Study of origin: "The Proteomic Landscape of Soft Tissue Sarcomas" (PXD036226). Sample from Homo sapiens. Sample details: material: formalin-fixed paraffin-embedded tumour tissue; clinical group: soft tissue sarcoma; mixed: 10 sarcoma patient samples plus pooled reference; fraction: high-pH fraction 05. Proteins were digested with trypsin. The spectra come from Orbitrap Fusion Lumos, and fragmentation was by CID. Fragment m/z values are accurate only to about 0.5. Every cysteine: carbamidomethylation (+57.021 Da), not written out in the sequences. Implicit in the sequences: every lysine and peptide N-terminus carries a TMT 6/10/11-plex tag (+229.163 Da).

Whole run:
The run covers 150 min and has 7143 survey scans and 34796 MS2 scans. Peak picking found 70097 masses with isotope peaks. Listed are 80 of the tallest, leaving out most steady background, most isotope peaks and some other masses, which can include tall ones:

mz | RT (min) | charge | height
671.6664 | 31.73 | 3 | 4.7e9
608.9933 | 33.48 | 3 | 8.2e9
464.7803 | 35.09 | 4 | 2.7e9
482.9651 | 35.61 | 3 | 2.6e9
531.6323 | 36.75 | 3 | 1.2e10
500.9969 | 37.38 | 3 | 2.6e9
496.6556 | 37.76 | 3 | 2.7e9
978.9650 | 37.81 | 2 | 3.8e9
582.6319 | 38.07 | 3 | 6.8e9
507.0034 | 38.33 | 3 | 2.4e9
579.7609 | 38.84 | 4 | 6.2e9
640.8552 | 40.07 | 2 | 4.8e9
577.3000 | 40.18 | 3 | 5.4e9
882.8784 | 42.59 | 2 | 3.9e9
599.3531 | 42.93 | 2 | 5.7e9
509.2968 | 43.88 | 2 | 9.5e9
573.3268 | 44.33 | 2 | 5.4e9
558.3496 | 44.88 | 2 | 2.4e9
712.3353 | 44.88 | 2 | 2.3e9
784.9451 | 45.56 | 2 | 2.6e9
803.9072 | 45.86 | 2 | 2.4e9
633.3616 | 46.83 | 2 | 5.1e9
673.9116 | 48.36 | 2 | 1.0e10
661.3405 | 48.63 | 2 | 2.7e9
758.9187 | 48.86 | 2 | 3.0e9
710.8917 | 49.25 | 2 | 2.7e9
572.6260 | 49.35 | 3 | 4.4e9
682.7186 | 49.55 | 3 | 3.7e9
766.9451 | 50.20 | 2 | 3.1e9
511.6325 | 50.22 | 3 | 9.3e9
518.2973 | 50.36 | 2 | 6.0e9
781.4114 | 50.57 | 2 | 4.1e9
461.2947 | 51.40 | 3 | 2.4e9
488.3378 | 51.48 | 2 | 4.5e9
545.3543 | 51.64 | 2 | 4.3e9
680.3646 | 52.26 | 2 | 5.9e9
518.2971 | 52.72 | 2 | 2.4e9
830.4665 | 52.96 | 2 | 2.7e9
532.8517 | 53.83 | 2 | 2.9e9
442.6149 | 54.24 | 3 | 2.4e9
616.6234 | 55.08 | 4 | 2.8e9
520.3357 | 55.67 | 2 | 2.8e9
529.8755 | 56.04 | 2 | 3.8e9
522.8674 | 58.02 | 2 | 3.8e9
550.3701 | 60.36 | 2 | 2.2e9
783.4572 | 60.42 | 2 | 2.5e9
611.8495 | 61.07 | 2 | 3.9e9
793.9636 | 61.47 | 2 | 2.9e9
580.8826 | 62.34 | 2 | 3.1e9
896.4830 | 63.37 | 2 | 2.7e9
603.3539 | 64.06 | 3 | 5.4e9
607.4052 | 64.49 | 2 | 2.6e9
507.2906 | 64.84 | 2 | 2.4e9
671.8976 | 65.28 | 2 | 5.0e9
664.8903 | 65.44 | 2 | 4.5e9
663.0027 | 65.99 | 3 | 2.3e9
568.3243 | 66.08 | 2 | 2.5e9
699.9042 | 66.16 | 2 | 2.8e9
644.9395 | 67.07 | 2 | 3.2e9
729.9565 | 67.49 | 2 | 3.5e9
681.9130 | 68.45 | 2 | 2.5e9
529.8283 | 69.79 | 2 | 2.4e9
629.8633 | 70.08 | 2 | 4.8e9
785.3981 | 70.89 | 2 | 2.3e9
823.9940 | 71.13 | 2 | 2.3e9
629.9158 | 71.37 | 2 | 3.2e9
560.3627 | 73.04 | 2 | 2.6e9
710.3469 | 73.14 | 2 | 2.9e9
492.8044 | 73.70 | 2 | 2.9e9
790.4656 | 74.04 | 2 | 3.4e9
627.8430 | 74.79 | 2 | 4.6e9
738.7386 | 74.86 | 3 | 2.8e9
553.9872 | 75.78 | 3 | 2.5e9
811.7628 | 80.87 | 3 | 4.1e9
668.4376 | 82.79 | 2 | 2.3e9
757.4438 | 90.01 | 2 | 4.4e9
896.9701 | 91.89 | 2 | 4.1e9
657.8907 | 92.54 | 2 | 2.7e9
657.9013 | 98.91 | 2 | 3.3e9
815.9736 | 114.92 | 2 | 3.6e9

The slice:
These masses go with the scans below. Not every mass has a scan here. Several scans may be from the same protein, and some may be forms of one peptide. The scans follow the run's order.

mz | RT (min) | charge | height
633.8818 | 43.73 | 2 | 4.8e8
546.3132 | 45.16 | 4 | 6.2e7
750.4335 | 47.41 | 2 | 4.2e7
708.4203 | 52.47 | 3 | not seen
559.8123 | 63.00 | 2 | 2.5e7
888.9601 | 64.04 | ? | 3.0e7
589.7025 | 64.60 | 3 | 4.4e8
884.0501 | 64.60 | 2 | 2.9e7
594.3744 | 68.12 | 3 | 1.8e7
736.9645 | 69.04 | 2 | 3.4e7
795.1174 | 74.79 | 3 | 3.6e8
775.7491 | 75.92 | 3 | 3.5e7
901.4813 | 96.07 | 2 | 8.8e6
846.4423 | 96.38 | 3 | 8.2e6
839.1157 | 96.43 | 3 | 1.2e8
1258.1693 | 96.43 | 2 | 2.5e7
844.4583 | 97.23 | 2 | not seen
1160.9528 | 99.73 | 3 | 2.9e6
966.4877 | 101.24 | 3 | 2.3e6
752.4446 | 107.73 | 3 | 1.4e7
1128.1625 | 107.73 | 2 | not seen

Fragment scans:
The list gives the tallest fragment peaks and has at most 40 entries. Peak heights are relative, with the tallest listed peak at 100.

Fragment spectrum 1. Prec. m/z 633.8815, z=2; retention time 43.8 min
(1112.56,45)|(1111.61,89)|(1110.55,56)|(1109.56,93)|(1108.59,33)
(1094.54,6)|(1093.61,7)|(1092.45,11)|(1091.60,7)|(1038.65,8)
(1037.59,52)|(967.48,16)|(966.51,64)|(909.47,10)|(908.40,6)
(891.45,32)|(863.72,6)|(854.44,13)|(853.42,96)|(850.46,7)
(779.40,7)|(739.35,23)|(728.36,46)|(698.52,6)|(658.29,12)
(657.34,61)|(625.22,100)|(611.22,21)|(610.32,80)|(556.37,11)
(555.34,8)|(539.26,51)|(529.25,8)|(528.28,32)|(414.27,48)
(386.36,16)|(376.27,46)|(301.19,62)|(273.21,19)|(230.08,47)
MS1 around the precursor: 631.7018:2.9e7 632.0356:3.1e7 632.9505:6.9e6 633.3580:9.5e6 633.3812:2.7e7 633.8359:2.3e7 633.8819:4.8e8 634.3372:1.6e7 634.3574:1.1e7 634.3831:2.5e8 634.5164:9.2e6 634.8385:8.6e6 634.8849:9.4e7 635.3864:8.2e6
Shortlist:
1. AINEAYK, probability 99%
What each peak is:
mz,ion
376.27,y1
539.26,y2
610.32,y3
739.35,y4
853.42,y5
966.51,y6
301.19,b1
414.27,b2
528.28,b3
657.34,b4
728.36,b5
891.45,b6
273.21,a1
386.36,a2
625.22,precursor-H2O²⁺
529.25,b3+i
611.22,y3+i
658.29,b4+i
854.44,y5+i
967.48,y6+i

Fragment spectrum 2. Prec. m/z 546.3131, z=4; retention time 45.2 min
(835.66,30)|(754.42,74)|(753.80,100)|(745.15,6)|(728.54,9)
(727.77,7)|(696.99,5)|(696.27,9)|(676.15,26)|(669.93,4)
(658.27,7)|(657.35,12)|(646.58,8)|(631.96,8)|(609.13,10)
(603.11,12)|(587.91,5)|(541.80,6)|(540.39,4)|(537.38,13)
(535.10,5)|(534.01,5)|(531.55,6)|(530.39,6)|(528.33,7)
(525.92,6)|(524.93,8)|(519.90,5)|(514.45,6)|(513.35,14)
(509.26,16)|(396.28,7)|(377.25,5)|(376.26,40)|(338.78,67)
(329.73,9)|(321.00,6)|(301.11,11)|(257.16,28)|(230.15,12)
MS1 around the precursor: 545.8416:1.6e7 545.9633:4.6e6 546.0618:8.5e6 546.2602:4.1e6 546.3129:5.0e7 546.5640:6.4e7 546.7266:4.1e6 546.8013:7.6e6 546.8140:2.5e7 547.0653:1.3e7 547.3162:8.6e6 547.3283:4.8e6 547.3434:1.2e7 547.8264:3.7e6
Against scan 1, this peptide measures about 915.47 Da heavier. Recurring here: that scan's b1, b3, b4 and y1.
Shortlist:
1. AINEAYKE(me)DYHK, probability 75%
2. AINEAYKED(me)YHK, probability 10%
3. something unlisted, probability 15%
What each peak is, taking the likeliest candidate:
mz,ion
376.26,y1
513.35,y2
257.16,y2²⁺
338.78,y3²⁺
646.58,y6²⁺
509.26,y8³⁺
301.11,b1
528.33,b3
657.35,b4
696.27,b8²⁺
753.80,b9²⁺
835.66,b10²⁺
603.11,b11³⁺
377.25,y1+i
514.45,y2+i
658.27,b4+i

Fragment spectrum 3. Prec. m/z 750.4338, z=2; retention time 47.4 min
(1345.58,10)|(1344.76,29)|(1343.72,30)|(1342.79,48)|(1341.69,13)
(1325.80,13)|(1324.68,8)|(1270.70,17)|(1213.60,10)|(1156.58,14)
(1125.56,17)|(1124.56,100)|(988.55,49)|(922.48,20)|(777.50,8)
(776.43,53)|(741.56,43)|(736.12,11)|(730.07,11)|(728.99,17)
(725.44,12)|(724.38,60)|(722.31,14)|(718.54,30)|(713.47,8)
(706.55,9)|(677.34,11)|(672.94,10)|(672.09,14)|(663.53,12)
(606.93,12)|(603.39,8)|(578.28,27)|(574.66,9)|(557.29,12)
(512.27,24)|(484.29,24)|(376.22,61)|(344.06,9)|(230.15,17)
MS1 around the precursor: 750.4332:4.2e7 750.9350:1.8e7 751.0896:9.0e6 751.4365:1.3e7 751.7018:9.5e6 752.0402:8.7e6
Shortlist:
1. GGPAPDVVSDK, probability 99%
What each peak is:
mz,ion
376.22,y1
578.28,y3
677.34,y4
776.43,y5
988.55,y7
1156.58,y9
1213.60,y10
344.06,b2
512.27,b4
724.38,b6
922.48,b8
1124.56,b10
484.29,a4
741.56,precursor-H2O²⁺
725.44,b6+i
777.50,y5+i
1125.56,b10+i

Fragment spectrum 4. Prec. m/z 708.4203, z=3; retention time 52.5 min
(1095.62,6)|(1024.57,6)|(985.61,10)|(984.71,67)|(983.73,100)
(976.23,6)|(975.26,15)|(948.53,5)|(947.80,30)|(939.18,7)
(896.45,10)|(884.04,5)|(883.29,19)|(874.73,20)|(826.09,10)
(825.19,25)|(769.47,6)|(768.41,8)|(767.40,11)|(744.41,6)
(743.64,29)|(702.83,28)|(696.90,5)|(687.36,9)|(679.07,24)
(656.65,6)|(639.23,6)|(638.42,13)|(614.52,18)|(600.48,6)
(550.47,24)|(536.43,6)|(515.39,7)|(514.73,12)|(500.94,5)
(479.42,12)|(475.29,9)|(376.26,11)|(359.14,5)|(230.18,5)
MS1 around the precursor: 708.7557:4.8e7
Shortlist: no peptide assigned

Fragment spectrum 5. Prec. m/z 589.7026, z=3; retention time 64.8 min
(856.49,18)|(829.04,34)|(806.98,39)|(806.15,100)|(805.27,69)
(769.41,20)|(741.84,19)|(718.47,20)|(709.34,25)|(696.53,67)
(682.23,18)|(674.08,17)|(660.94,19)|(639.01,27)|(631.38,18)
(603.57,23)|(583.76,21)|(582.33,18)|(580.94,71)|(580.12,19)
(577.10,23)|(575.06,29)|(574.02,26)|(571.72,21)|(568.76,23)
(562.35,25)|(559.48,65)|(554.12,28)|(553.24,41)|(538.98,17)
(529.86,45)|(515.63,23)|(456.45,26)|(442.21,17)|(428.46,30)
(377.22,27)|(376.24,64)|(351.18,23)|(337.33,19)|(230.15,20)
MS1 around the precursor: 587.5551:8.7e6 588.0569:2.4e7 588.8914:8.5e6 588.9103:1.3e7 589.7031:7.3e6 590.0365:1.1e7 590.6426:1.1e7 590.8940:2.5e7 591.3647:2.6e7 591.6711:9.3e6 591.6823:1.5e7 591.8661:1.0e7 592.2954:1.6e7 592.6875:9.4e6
Shortlist:
1. NKPLFFADK, probability 99%
What each peak is:
mz,ion
376.24,y1
562.35,y3
709.34,y4
856.49,y5
351.18,b2²⁺
456.45,b4²⁺
529.86,b5²⁺
603.57,b6²⁺
639.01,b7²⁺
696.53,b8²⁺
583.76,precursor-H2O³⁺

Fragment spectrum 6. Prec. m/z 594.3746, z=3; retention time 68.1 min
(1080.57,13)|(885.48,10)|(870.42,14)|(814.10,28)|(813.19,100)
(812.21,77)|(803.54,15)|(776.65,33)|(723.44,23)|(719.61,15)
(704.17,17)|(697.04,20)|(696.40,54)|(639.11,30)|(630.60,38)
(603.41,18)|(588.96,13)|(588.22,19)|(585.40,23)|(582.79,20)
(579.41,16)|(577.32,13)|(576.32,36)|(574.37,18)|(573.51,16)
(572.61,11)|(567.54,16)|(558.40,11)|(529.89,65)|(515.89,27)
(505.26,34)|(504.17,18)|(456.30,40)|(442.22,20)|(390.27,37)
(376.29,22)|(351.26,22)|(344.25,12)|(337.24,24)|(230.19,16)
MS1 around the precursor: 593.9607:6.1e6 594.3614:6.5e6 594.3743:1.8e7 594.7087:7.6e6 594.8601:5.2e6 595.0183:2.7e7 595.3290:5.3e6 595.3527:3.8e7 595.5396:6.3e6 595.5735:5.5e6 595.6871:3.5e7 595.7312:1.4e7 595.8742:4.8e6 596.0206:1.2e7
Shortlist: unassigned

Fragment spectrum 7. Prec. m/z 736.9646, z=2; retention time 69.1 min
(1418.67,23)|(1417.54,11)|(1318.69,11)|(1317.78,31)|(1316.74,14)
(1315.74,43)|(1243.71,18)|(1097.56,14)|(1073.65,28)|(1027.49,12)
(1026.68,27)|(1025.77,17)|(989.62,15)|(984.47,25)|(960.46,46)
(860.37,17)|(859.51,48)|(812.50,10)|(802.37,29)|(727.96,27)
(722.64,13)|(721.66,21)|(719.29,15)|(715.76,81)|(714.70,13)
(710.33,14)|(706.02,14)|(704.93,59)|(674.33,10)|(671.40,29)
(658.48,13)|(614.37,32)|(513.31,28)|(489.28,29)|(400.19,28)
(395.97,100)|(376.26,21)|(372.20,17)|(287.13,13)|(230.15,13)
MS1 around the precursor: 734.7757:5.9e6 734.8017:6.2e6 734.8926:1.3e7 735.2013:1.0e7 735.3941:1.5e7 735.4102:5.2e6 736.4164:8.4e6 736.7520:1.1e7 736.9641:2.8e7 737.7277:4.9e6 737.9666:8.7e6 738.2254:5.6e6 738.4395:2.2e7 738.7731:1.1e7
Shortlist:
1. GLLTGPSQ(deam)LK, probability 95%
What each peak is:
mz,ion
376.26,y1
489.28,y2
802.37,y5
859.51,y6
960.46,y7
1073.65,y8
287.13,b1
400.19,b2
513.31,b3
614.37,b4
671.40,b5
984.47,b8
1097.56,b9
372.20,a2
727.96,precursor-H2O²⁺
860.37,y6+i

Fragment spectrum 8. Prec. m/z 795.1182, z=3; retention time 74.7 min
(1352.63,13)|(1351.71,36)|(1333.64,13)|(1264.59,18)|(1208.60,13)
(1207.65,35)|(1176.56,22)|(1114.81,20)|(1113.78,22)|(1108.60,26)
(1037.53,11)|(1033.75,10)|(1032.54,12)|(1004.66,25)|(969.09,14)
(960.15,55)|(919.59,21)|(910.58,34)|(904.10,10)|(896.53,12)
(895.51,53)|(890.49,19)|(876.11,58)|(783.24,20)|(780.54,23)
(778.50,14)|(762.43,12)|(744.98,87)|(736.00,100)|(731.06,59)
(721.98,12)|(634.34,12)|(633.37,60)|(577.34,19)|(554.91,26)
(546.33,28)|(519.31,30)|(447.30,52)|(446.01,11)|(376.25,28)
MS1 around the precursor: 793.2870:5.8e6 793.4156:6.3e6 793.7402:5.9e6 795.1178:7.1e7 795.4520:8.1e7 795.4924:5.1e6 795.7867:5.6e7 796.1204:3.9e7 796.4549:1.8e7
Shortlist:
1. SFIGQQFAVGSHVYSVAK, probability 99%
What each peak is:
mz,ion
376.25,y1
447.30,y2
546.33,y3
633.37,y4
895.51,y6
1032.54,y7
1176.56,y9
904.10,y15²⁺
577.34,b3
762.43,b5
890.49,b6
1037.53,b7
519.31,b7²⁺
1108.60,b8
554.91,b8²⁺
1207.65,b9
1264.59,b10
1351.71,b11
744.98,b12²⁺
876.11,b14²⁺
919.59,b15²⁺
969.09,b16²⁺
1004.66,b17²⁺
778.50,y5-H2O
736.00,b12-H2O²⁺
910.58,b15-H2O²⁺
896.53,y6+i
1208.60,b9+i
1352.63,b11+i

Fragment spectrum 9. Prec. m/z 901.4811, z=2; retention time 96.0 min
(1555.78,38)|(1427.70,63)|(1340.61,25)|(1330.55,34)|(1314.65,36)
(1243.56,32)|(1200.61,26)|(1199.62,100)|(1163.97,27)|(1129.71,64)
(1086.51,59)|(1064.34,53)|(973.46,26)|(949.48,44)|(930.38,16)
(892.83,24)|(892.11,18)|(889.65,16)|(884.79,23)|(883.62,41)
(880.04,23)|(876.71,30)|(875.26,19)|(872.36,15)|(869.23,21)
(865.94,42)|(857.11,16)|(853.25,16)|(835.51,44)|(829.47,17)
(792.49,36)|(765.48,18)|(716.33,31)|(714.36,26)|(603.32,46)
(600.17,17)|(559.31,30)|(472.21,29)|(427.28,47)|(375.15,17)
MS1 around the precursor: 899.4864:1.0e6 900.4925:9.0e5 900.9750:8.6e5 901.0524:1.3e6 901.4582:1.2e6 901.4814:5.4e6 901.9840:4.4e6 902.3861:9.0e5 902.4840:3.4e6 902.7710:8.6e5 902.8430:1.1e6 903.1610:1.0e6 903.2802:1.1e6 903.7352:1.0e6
Shortlist:
1. EISPDTTLLDLQNN, probability 99%
What each peak is:
mz,ion
375.15,y3
603.32,y5
716.33,y6
829.47,y7
930.38,y8
1243.56,y11
1330.55,y12
472.21,b2
559.31,b3
872.36,b6
973.46,b7
1086.51,b8
1199.62,b9
1314.65,b10
1427.70,b11
1555.78,b12
1200.61,b9+i

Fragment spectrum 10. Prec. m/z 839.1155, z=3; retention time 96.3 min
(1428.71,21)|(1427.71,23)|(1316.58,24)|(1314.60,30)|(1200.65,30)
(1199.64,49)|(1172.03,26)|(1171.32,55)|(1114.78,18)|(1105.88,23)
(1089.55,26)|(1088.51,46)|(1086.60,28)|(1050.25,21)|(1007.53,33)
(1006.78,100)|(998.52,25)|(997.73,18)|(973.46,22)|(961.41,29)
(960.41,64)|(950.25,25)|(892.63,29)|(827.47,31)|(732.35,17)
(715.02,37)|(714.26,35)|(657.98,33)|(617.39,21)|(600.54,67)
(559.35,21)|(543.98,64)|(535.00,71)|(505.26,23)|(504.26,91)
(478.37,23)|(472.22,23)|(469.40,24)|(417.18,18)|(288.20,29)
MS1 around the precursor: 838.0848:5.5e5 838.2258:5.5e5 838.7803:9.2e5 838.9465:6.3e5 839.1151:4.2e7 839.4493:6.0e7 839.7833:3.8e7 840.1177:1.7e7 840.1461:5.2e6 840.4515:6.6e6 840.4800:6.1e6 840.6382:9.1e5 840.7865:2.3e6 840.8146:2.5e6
Compared with scan 9, this peptide measures about 713.38 Da heavier. Shared peaks include scan 9's b2, b3, b7, b8, b9, b10 and b11. Shifted by that mass: that scan's y3 to 1088.51 (y9 here), y5 to 1316.58 (y11 here).
Shortlist:
1. EISPDTTLLDLQNNDISELR, probability 99%
What each peak is:
mz,ion
288.20,y2
417.18,y3
504.26,y4
617.39,y5
732.35,y6
960.41,y8
1088.51,y9
1316.58,y11
472.22,b2
559.35,b3
973.46,b7
1086.60,b8
1199.64,b9
1314.60,b10
657.98,b10²⁺
1427.71,b11
714.26,b11²⁺
892.63,b14²⁺
950.25,b15²⁺
1006.78,b16²⁺
1050.25,b17²⁺
1114.78,b18²⁺
1171.32,b19²⁺
997.73,b16-H2O²⁺
505.26,y4+i
961.41,y8+i
1089.55,y9+i
1200.65,b9+i
1428.71,b11+i

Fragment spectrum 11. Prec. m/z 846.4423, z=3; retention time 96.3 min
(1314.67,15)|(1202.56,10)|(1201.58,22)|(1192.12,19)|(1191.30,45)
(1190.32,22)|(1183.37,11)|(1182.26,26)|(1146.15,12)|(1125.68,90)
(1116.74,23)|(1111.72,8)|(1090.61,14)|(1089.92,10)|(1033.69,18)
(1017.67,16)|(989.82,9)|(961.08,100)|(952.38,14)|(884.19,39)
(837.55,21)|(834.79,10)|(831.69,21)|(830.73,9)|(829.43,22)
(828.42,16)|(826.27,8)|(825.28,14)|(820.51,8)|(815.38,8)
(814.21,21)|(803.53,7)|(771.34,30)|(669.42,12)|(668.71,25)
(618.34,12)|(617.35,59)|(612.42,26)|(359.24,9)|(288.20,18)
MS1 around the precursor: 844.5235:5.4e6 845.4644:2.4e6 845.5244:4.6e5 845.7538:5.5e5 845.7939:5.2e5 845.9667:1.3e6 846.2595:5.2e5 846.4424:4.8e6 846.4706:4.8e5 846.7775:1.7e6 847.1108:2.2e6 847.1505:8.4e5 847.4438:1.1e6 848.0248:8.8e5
Shortlist:
1. EISPDTTLLDLQNNDISELR + a sodium ion in place of a proton (+21.982 Da) (site open), probability 40%
2. something unlisted, probability 60%
What each peak is:
mz,ion
288.20,y2
617.35,y5
1201.58,y10
884.19,y15²⁺
989.82,y17²⁺
1033.69,y18²⁺
1089.92,y19²⁺
359.24,b1
771.34,b5
668.71,b10²⁺
961.08,b15²⁺
1017.67,b16²⁺
1125.68,b18²⁺
1182.26,b19²⁺
828.42,y7-H2O
829.43,y7-NH3
837.55,b13-H2O²⁺
1116.74,b18-H2O²⁺
618.34,y5+i
1202.56,y10+i

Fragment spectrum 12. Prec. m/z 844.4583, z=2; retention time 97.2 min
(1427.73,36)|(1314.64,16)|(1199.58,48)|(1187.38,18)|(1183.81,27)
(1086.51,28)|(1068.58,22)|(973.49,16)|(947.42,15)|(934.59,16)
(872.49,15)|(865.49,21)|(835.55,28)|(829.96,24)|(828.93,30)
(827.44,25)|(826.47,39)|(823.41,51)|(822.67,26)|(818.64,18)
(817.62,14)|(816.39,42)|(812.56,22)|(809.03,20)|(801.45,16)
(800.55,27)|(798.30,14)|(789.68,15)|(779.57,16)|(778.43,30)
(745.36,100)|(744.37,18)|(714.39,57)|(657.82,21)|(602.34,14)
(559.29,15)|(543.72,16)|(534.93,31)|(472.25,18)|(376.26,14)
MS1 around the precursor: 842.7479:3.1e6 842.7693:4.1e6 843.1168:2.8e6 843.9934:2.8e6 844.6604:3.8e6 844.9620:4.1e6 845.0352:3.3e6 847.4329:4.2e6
Against scan 9, the neutral mass is about 114.05 Da lighter. The peaks in common include that scan's b2, b3, b6, b7, b8, b9, b10 and b11. Shifted by that mass: scan 9's y6 to 602.34 (y5 here), y8 to 816.39 (y7 here).
Shortlist:
1. EISPDTTLLDLQN, probability 99%
What each peak is:
mz,ion
602.34,y5
816.39,y7
472.25,b2
559.29,b3
872.49,b6
973.49,b7
1086.51,b8
1199.58,b9
1314.64,b10
1427.73,b11
798.30,y7-H2O
1068.58,b8-H2O
835.55,precursor-H2O²⁺

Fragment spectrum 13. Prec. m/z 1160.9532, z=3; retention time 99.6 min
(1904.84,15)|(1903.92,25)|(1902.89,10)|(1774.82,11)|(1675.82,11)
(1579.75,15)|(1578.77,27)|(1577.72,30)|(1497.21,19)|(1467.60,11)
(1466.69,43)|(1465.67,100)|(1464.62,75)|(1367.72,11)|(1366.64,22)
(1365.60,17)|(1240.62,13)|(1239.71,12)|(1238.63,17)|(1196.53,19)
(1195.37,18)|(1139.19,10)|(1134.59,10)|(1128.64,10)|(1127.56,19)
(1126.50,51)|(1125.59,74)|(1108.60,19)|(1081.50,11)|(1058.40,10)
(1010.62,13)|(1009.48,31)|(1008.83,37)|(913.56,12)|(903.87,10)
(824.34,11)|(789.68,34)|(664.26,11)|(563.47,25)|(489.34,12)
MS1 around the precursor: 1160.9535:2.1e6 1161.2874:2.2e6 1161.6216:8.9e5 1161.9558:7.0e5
Shortlist:
1. YASICQQN(deam)GIVPIVEPEILPDGDHDLK at M+1, probability 35%
2. YASICQQ(deam)N(deam)GIVPIVEPEILPDGDHDLK, probability 25%
3. YASICQ(deam)QN(deam)GIVPIVEPEILPDGDHDLK, probability 20%
4. YASICQQ(deam)NGIVPIVEPEILPDGDHDLK at M+1, probability 10%
What each peak is, taking the likeliest candidate:
mz,ion
489.34,y2
913.56,y6
1125.59,y8
563.47,y8²⁺
1238.63,y9
1577.72,y12
789.68,y12²⁺
903.87,y14²⁺
1008.83,y16²⁺
1058.40,y17²⁺
1465.67,y24²⁺
664.26,b4
824.34,b5
1195.37,b8
1365.60,b10
1464.62,b11
1902.89,b15
1134.59,y19-NH3²⁺ or y19-H2O²⁺
1126.50,y8+i
1239.71,y9+i
1578.77,y12+i

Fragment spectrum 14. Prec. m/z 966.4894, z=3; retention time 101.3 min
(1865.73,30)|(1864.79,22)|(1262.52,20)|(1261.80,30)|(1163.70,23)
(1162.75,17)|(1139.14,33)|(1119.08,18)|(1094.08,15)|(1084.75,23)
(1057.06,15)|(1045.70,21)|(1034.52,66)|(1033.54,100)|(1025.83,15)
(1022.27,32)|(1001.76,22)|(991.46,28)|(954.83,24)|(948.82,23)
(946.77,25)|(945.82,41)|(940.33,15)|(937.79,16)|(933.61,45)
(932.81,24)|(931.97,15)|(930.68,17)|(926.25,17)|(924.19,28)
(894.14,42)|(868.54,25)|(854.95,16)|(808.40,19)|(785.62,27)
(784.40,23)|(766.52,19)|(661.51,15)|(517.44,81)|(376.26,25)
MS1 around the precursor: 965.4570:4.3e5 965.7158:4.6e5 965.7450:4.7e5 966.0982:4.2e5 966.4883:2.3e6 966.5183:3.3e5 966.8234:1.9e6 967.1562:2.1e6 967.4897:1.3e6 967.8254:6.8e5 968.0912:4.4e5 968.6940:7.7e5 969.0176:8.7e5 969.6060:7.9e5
Shortlist:
1. CIEMGGNPLENSGFEPGAFDGLK, probability 90%
What each peak is:
mz,ion
376.26,y1
661.51,y4
808.40,y5
1033.54,y8
517.44,y8²⁺
1162.75,y9
784.40,y13²⁺
991.46,b7
766.52,b12²⁺
868.54,b14²⁺
1864.79,b15
932.81,b15²⁺
1045.70,b18²⁺
1119.08,b19²⁺
1261.80,b22²⁺
924.19,b15-H2O²⁺
1034.52,y8+i
1865.73,b15+i

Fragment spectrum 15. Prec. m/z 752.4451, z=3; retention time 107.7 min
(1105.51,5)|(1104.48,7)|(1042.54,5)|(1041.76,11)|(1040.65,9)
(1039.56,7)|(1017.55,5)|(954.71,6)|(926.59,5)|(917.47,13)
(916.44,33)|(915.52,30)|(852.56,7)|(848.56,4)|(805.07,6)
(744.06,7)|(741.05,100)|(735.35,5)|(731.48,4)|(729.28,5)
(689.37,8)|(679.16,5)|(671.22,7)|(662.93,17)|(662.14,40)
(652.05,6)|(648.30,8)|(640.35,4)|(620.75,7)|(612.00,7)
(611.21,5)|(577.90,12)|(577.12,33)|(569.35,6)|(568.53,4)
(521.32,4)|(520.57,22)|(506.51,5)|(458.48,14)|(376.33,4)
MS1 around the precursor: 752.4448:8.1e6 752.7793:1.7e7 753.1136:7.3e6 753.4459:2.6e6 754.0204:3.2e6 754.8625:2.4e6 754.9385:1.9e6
Shortlist:
1. LIIGQN(deam)GILSTPAVSCIIR, probability 80%
2. something unlisted, probability 20%
What each peak is:
mz,ion
648.30,y5
915.52,y8
458.48,y8²⁺
569.35,b3
926.59,b7
1039.56,b8
520.57,b8²⁺
577.12,b9²⁺
729.28,y6-H2O
662.14,b11-H2O²⁺

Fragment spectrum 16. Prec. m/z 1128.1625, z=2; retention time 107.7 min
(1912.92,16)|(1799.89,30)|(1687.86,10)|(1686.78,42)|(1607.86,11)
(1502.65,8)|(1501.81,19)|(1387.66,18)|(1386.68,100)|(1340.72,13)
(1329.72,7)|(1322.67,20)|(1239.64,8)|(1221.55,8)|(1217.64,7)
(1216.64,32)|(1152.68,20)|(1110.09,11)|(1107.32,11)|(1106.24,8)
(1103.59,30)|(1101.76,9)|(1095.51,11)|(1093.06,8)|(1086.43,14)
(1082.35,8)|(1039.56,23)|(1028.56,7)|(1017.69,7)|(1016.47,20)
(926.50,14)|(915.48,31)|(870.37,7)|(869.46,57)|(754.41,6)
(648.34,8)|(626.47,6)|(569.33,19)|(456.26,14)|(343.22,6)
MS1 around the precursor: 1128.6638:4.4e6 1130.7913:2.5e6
Shortlist:
1. LIIGQN(deam)GILSTPAVSCIIR, probability 99%
What each peak is:
mz,ion
648.34,y5
915.48,y8
1016.47,y9
1103.59,y10
1216.64,y11
1329.72,y12
1386.68,y13
1501.81,y14
1686.78,y16
1799.89,y17
1912.92,y18
343.22,b1
456.26,b2
569.33,b3
626.47,b4
754.41,b5
869.46,b6
926.50,b7
1039.56,b8
1152.68,b9
1239.64,b10
1340.72,b11
1607.86,b14
1086.43,y10-NH3
1221.55,b10-H2O
1322.67,b11-H2O
870.37,b6+i
1217.64,y11+i
1387.66,y13+i
1502.65,y14+i
1687.86,y16+i

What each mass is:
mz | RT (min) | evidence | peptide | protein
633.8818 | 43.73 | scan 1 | AINEAYK | ANXA6
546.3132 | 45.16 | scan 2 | AINEAYKE(me)DYHK (site uncertain) | ANXA6
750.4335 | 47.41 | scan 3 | GGPAPDVVSDK | PGM5
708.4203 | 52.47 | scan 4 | not assigned | -
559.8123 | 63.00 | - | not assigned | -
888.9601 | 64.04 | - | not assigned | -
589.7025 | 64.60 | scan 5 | NKPLFFADK | ANXA6
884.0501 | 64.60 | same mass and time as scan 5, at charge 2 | NKPLFFADK | ANXA6
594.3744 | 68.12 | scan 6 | not assigned | -
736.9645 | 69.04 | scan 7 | GLLTGPSQ(deam)LK | PGM5
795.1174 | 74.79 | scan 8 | SFIGQQFAVGSHVYSVAK | PGM5
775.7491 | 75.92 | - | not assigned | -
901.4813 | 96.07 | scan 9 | EISPDTTLLDLQNN | BGN
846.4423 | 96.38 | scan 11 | EISPDTTLLDLQNNDISELR + a sodium ion in place of a proton (+21.982 Da) (site open) (only a guess) | BGN, if the peptide is right
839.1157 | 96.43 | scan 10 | EISPDTTLLDLQNNDISELR | BGN
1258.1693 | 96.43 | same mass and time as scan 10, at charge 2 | EISPDTTLLDLQNNDISELR | BGN
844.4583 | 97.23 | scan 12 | EISPDTTLLDLQN | BGN
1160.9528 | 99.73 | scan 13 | YASICQQN(deam)GIVPIVEPEILPDGDHDLK at M+1 (modification uncertain) | ALDOA (or a close relative)
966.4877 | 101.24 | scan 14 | CIEMGGNPLENSGFEPGAFDGLK | BGN
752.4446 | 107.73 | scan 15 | LIIGQN(deam)GILSTPAVSCIIR (uncertain) | PGM5, if the peptide is right
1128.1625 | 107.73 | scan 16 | LIIGQN(deam)GILSTPAVSCIIR | PGM5

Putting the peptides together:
- Scans 1, 2 and 5: 3 peptides of Annexin A6 (ANXA6, P08133). These scans cover residues 472-483 and 599-607 of its 673 residues.
- Scans 3, 7, 8 and 16: 4 peptides of Phosphoglucomutase-like protein 5 (PGM5, Q15124). These scans cover residues 91-109, 141-151, 215-224 and 458-475 of its 567 residues. Scan 15 may belong here too.
- Scans 9, 10, 12 and 14: 4 peptides of Biglycan (BGN, P21810). These scans cover residues 87-106 and 187-209 of its 368 residues. Scan 11 may belong here too.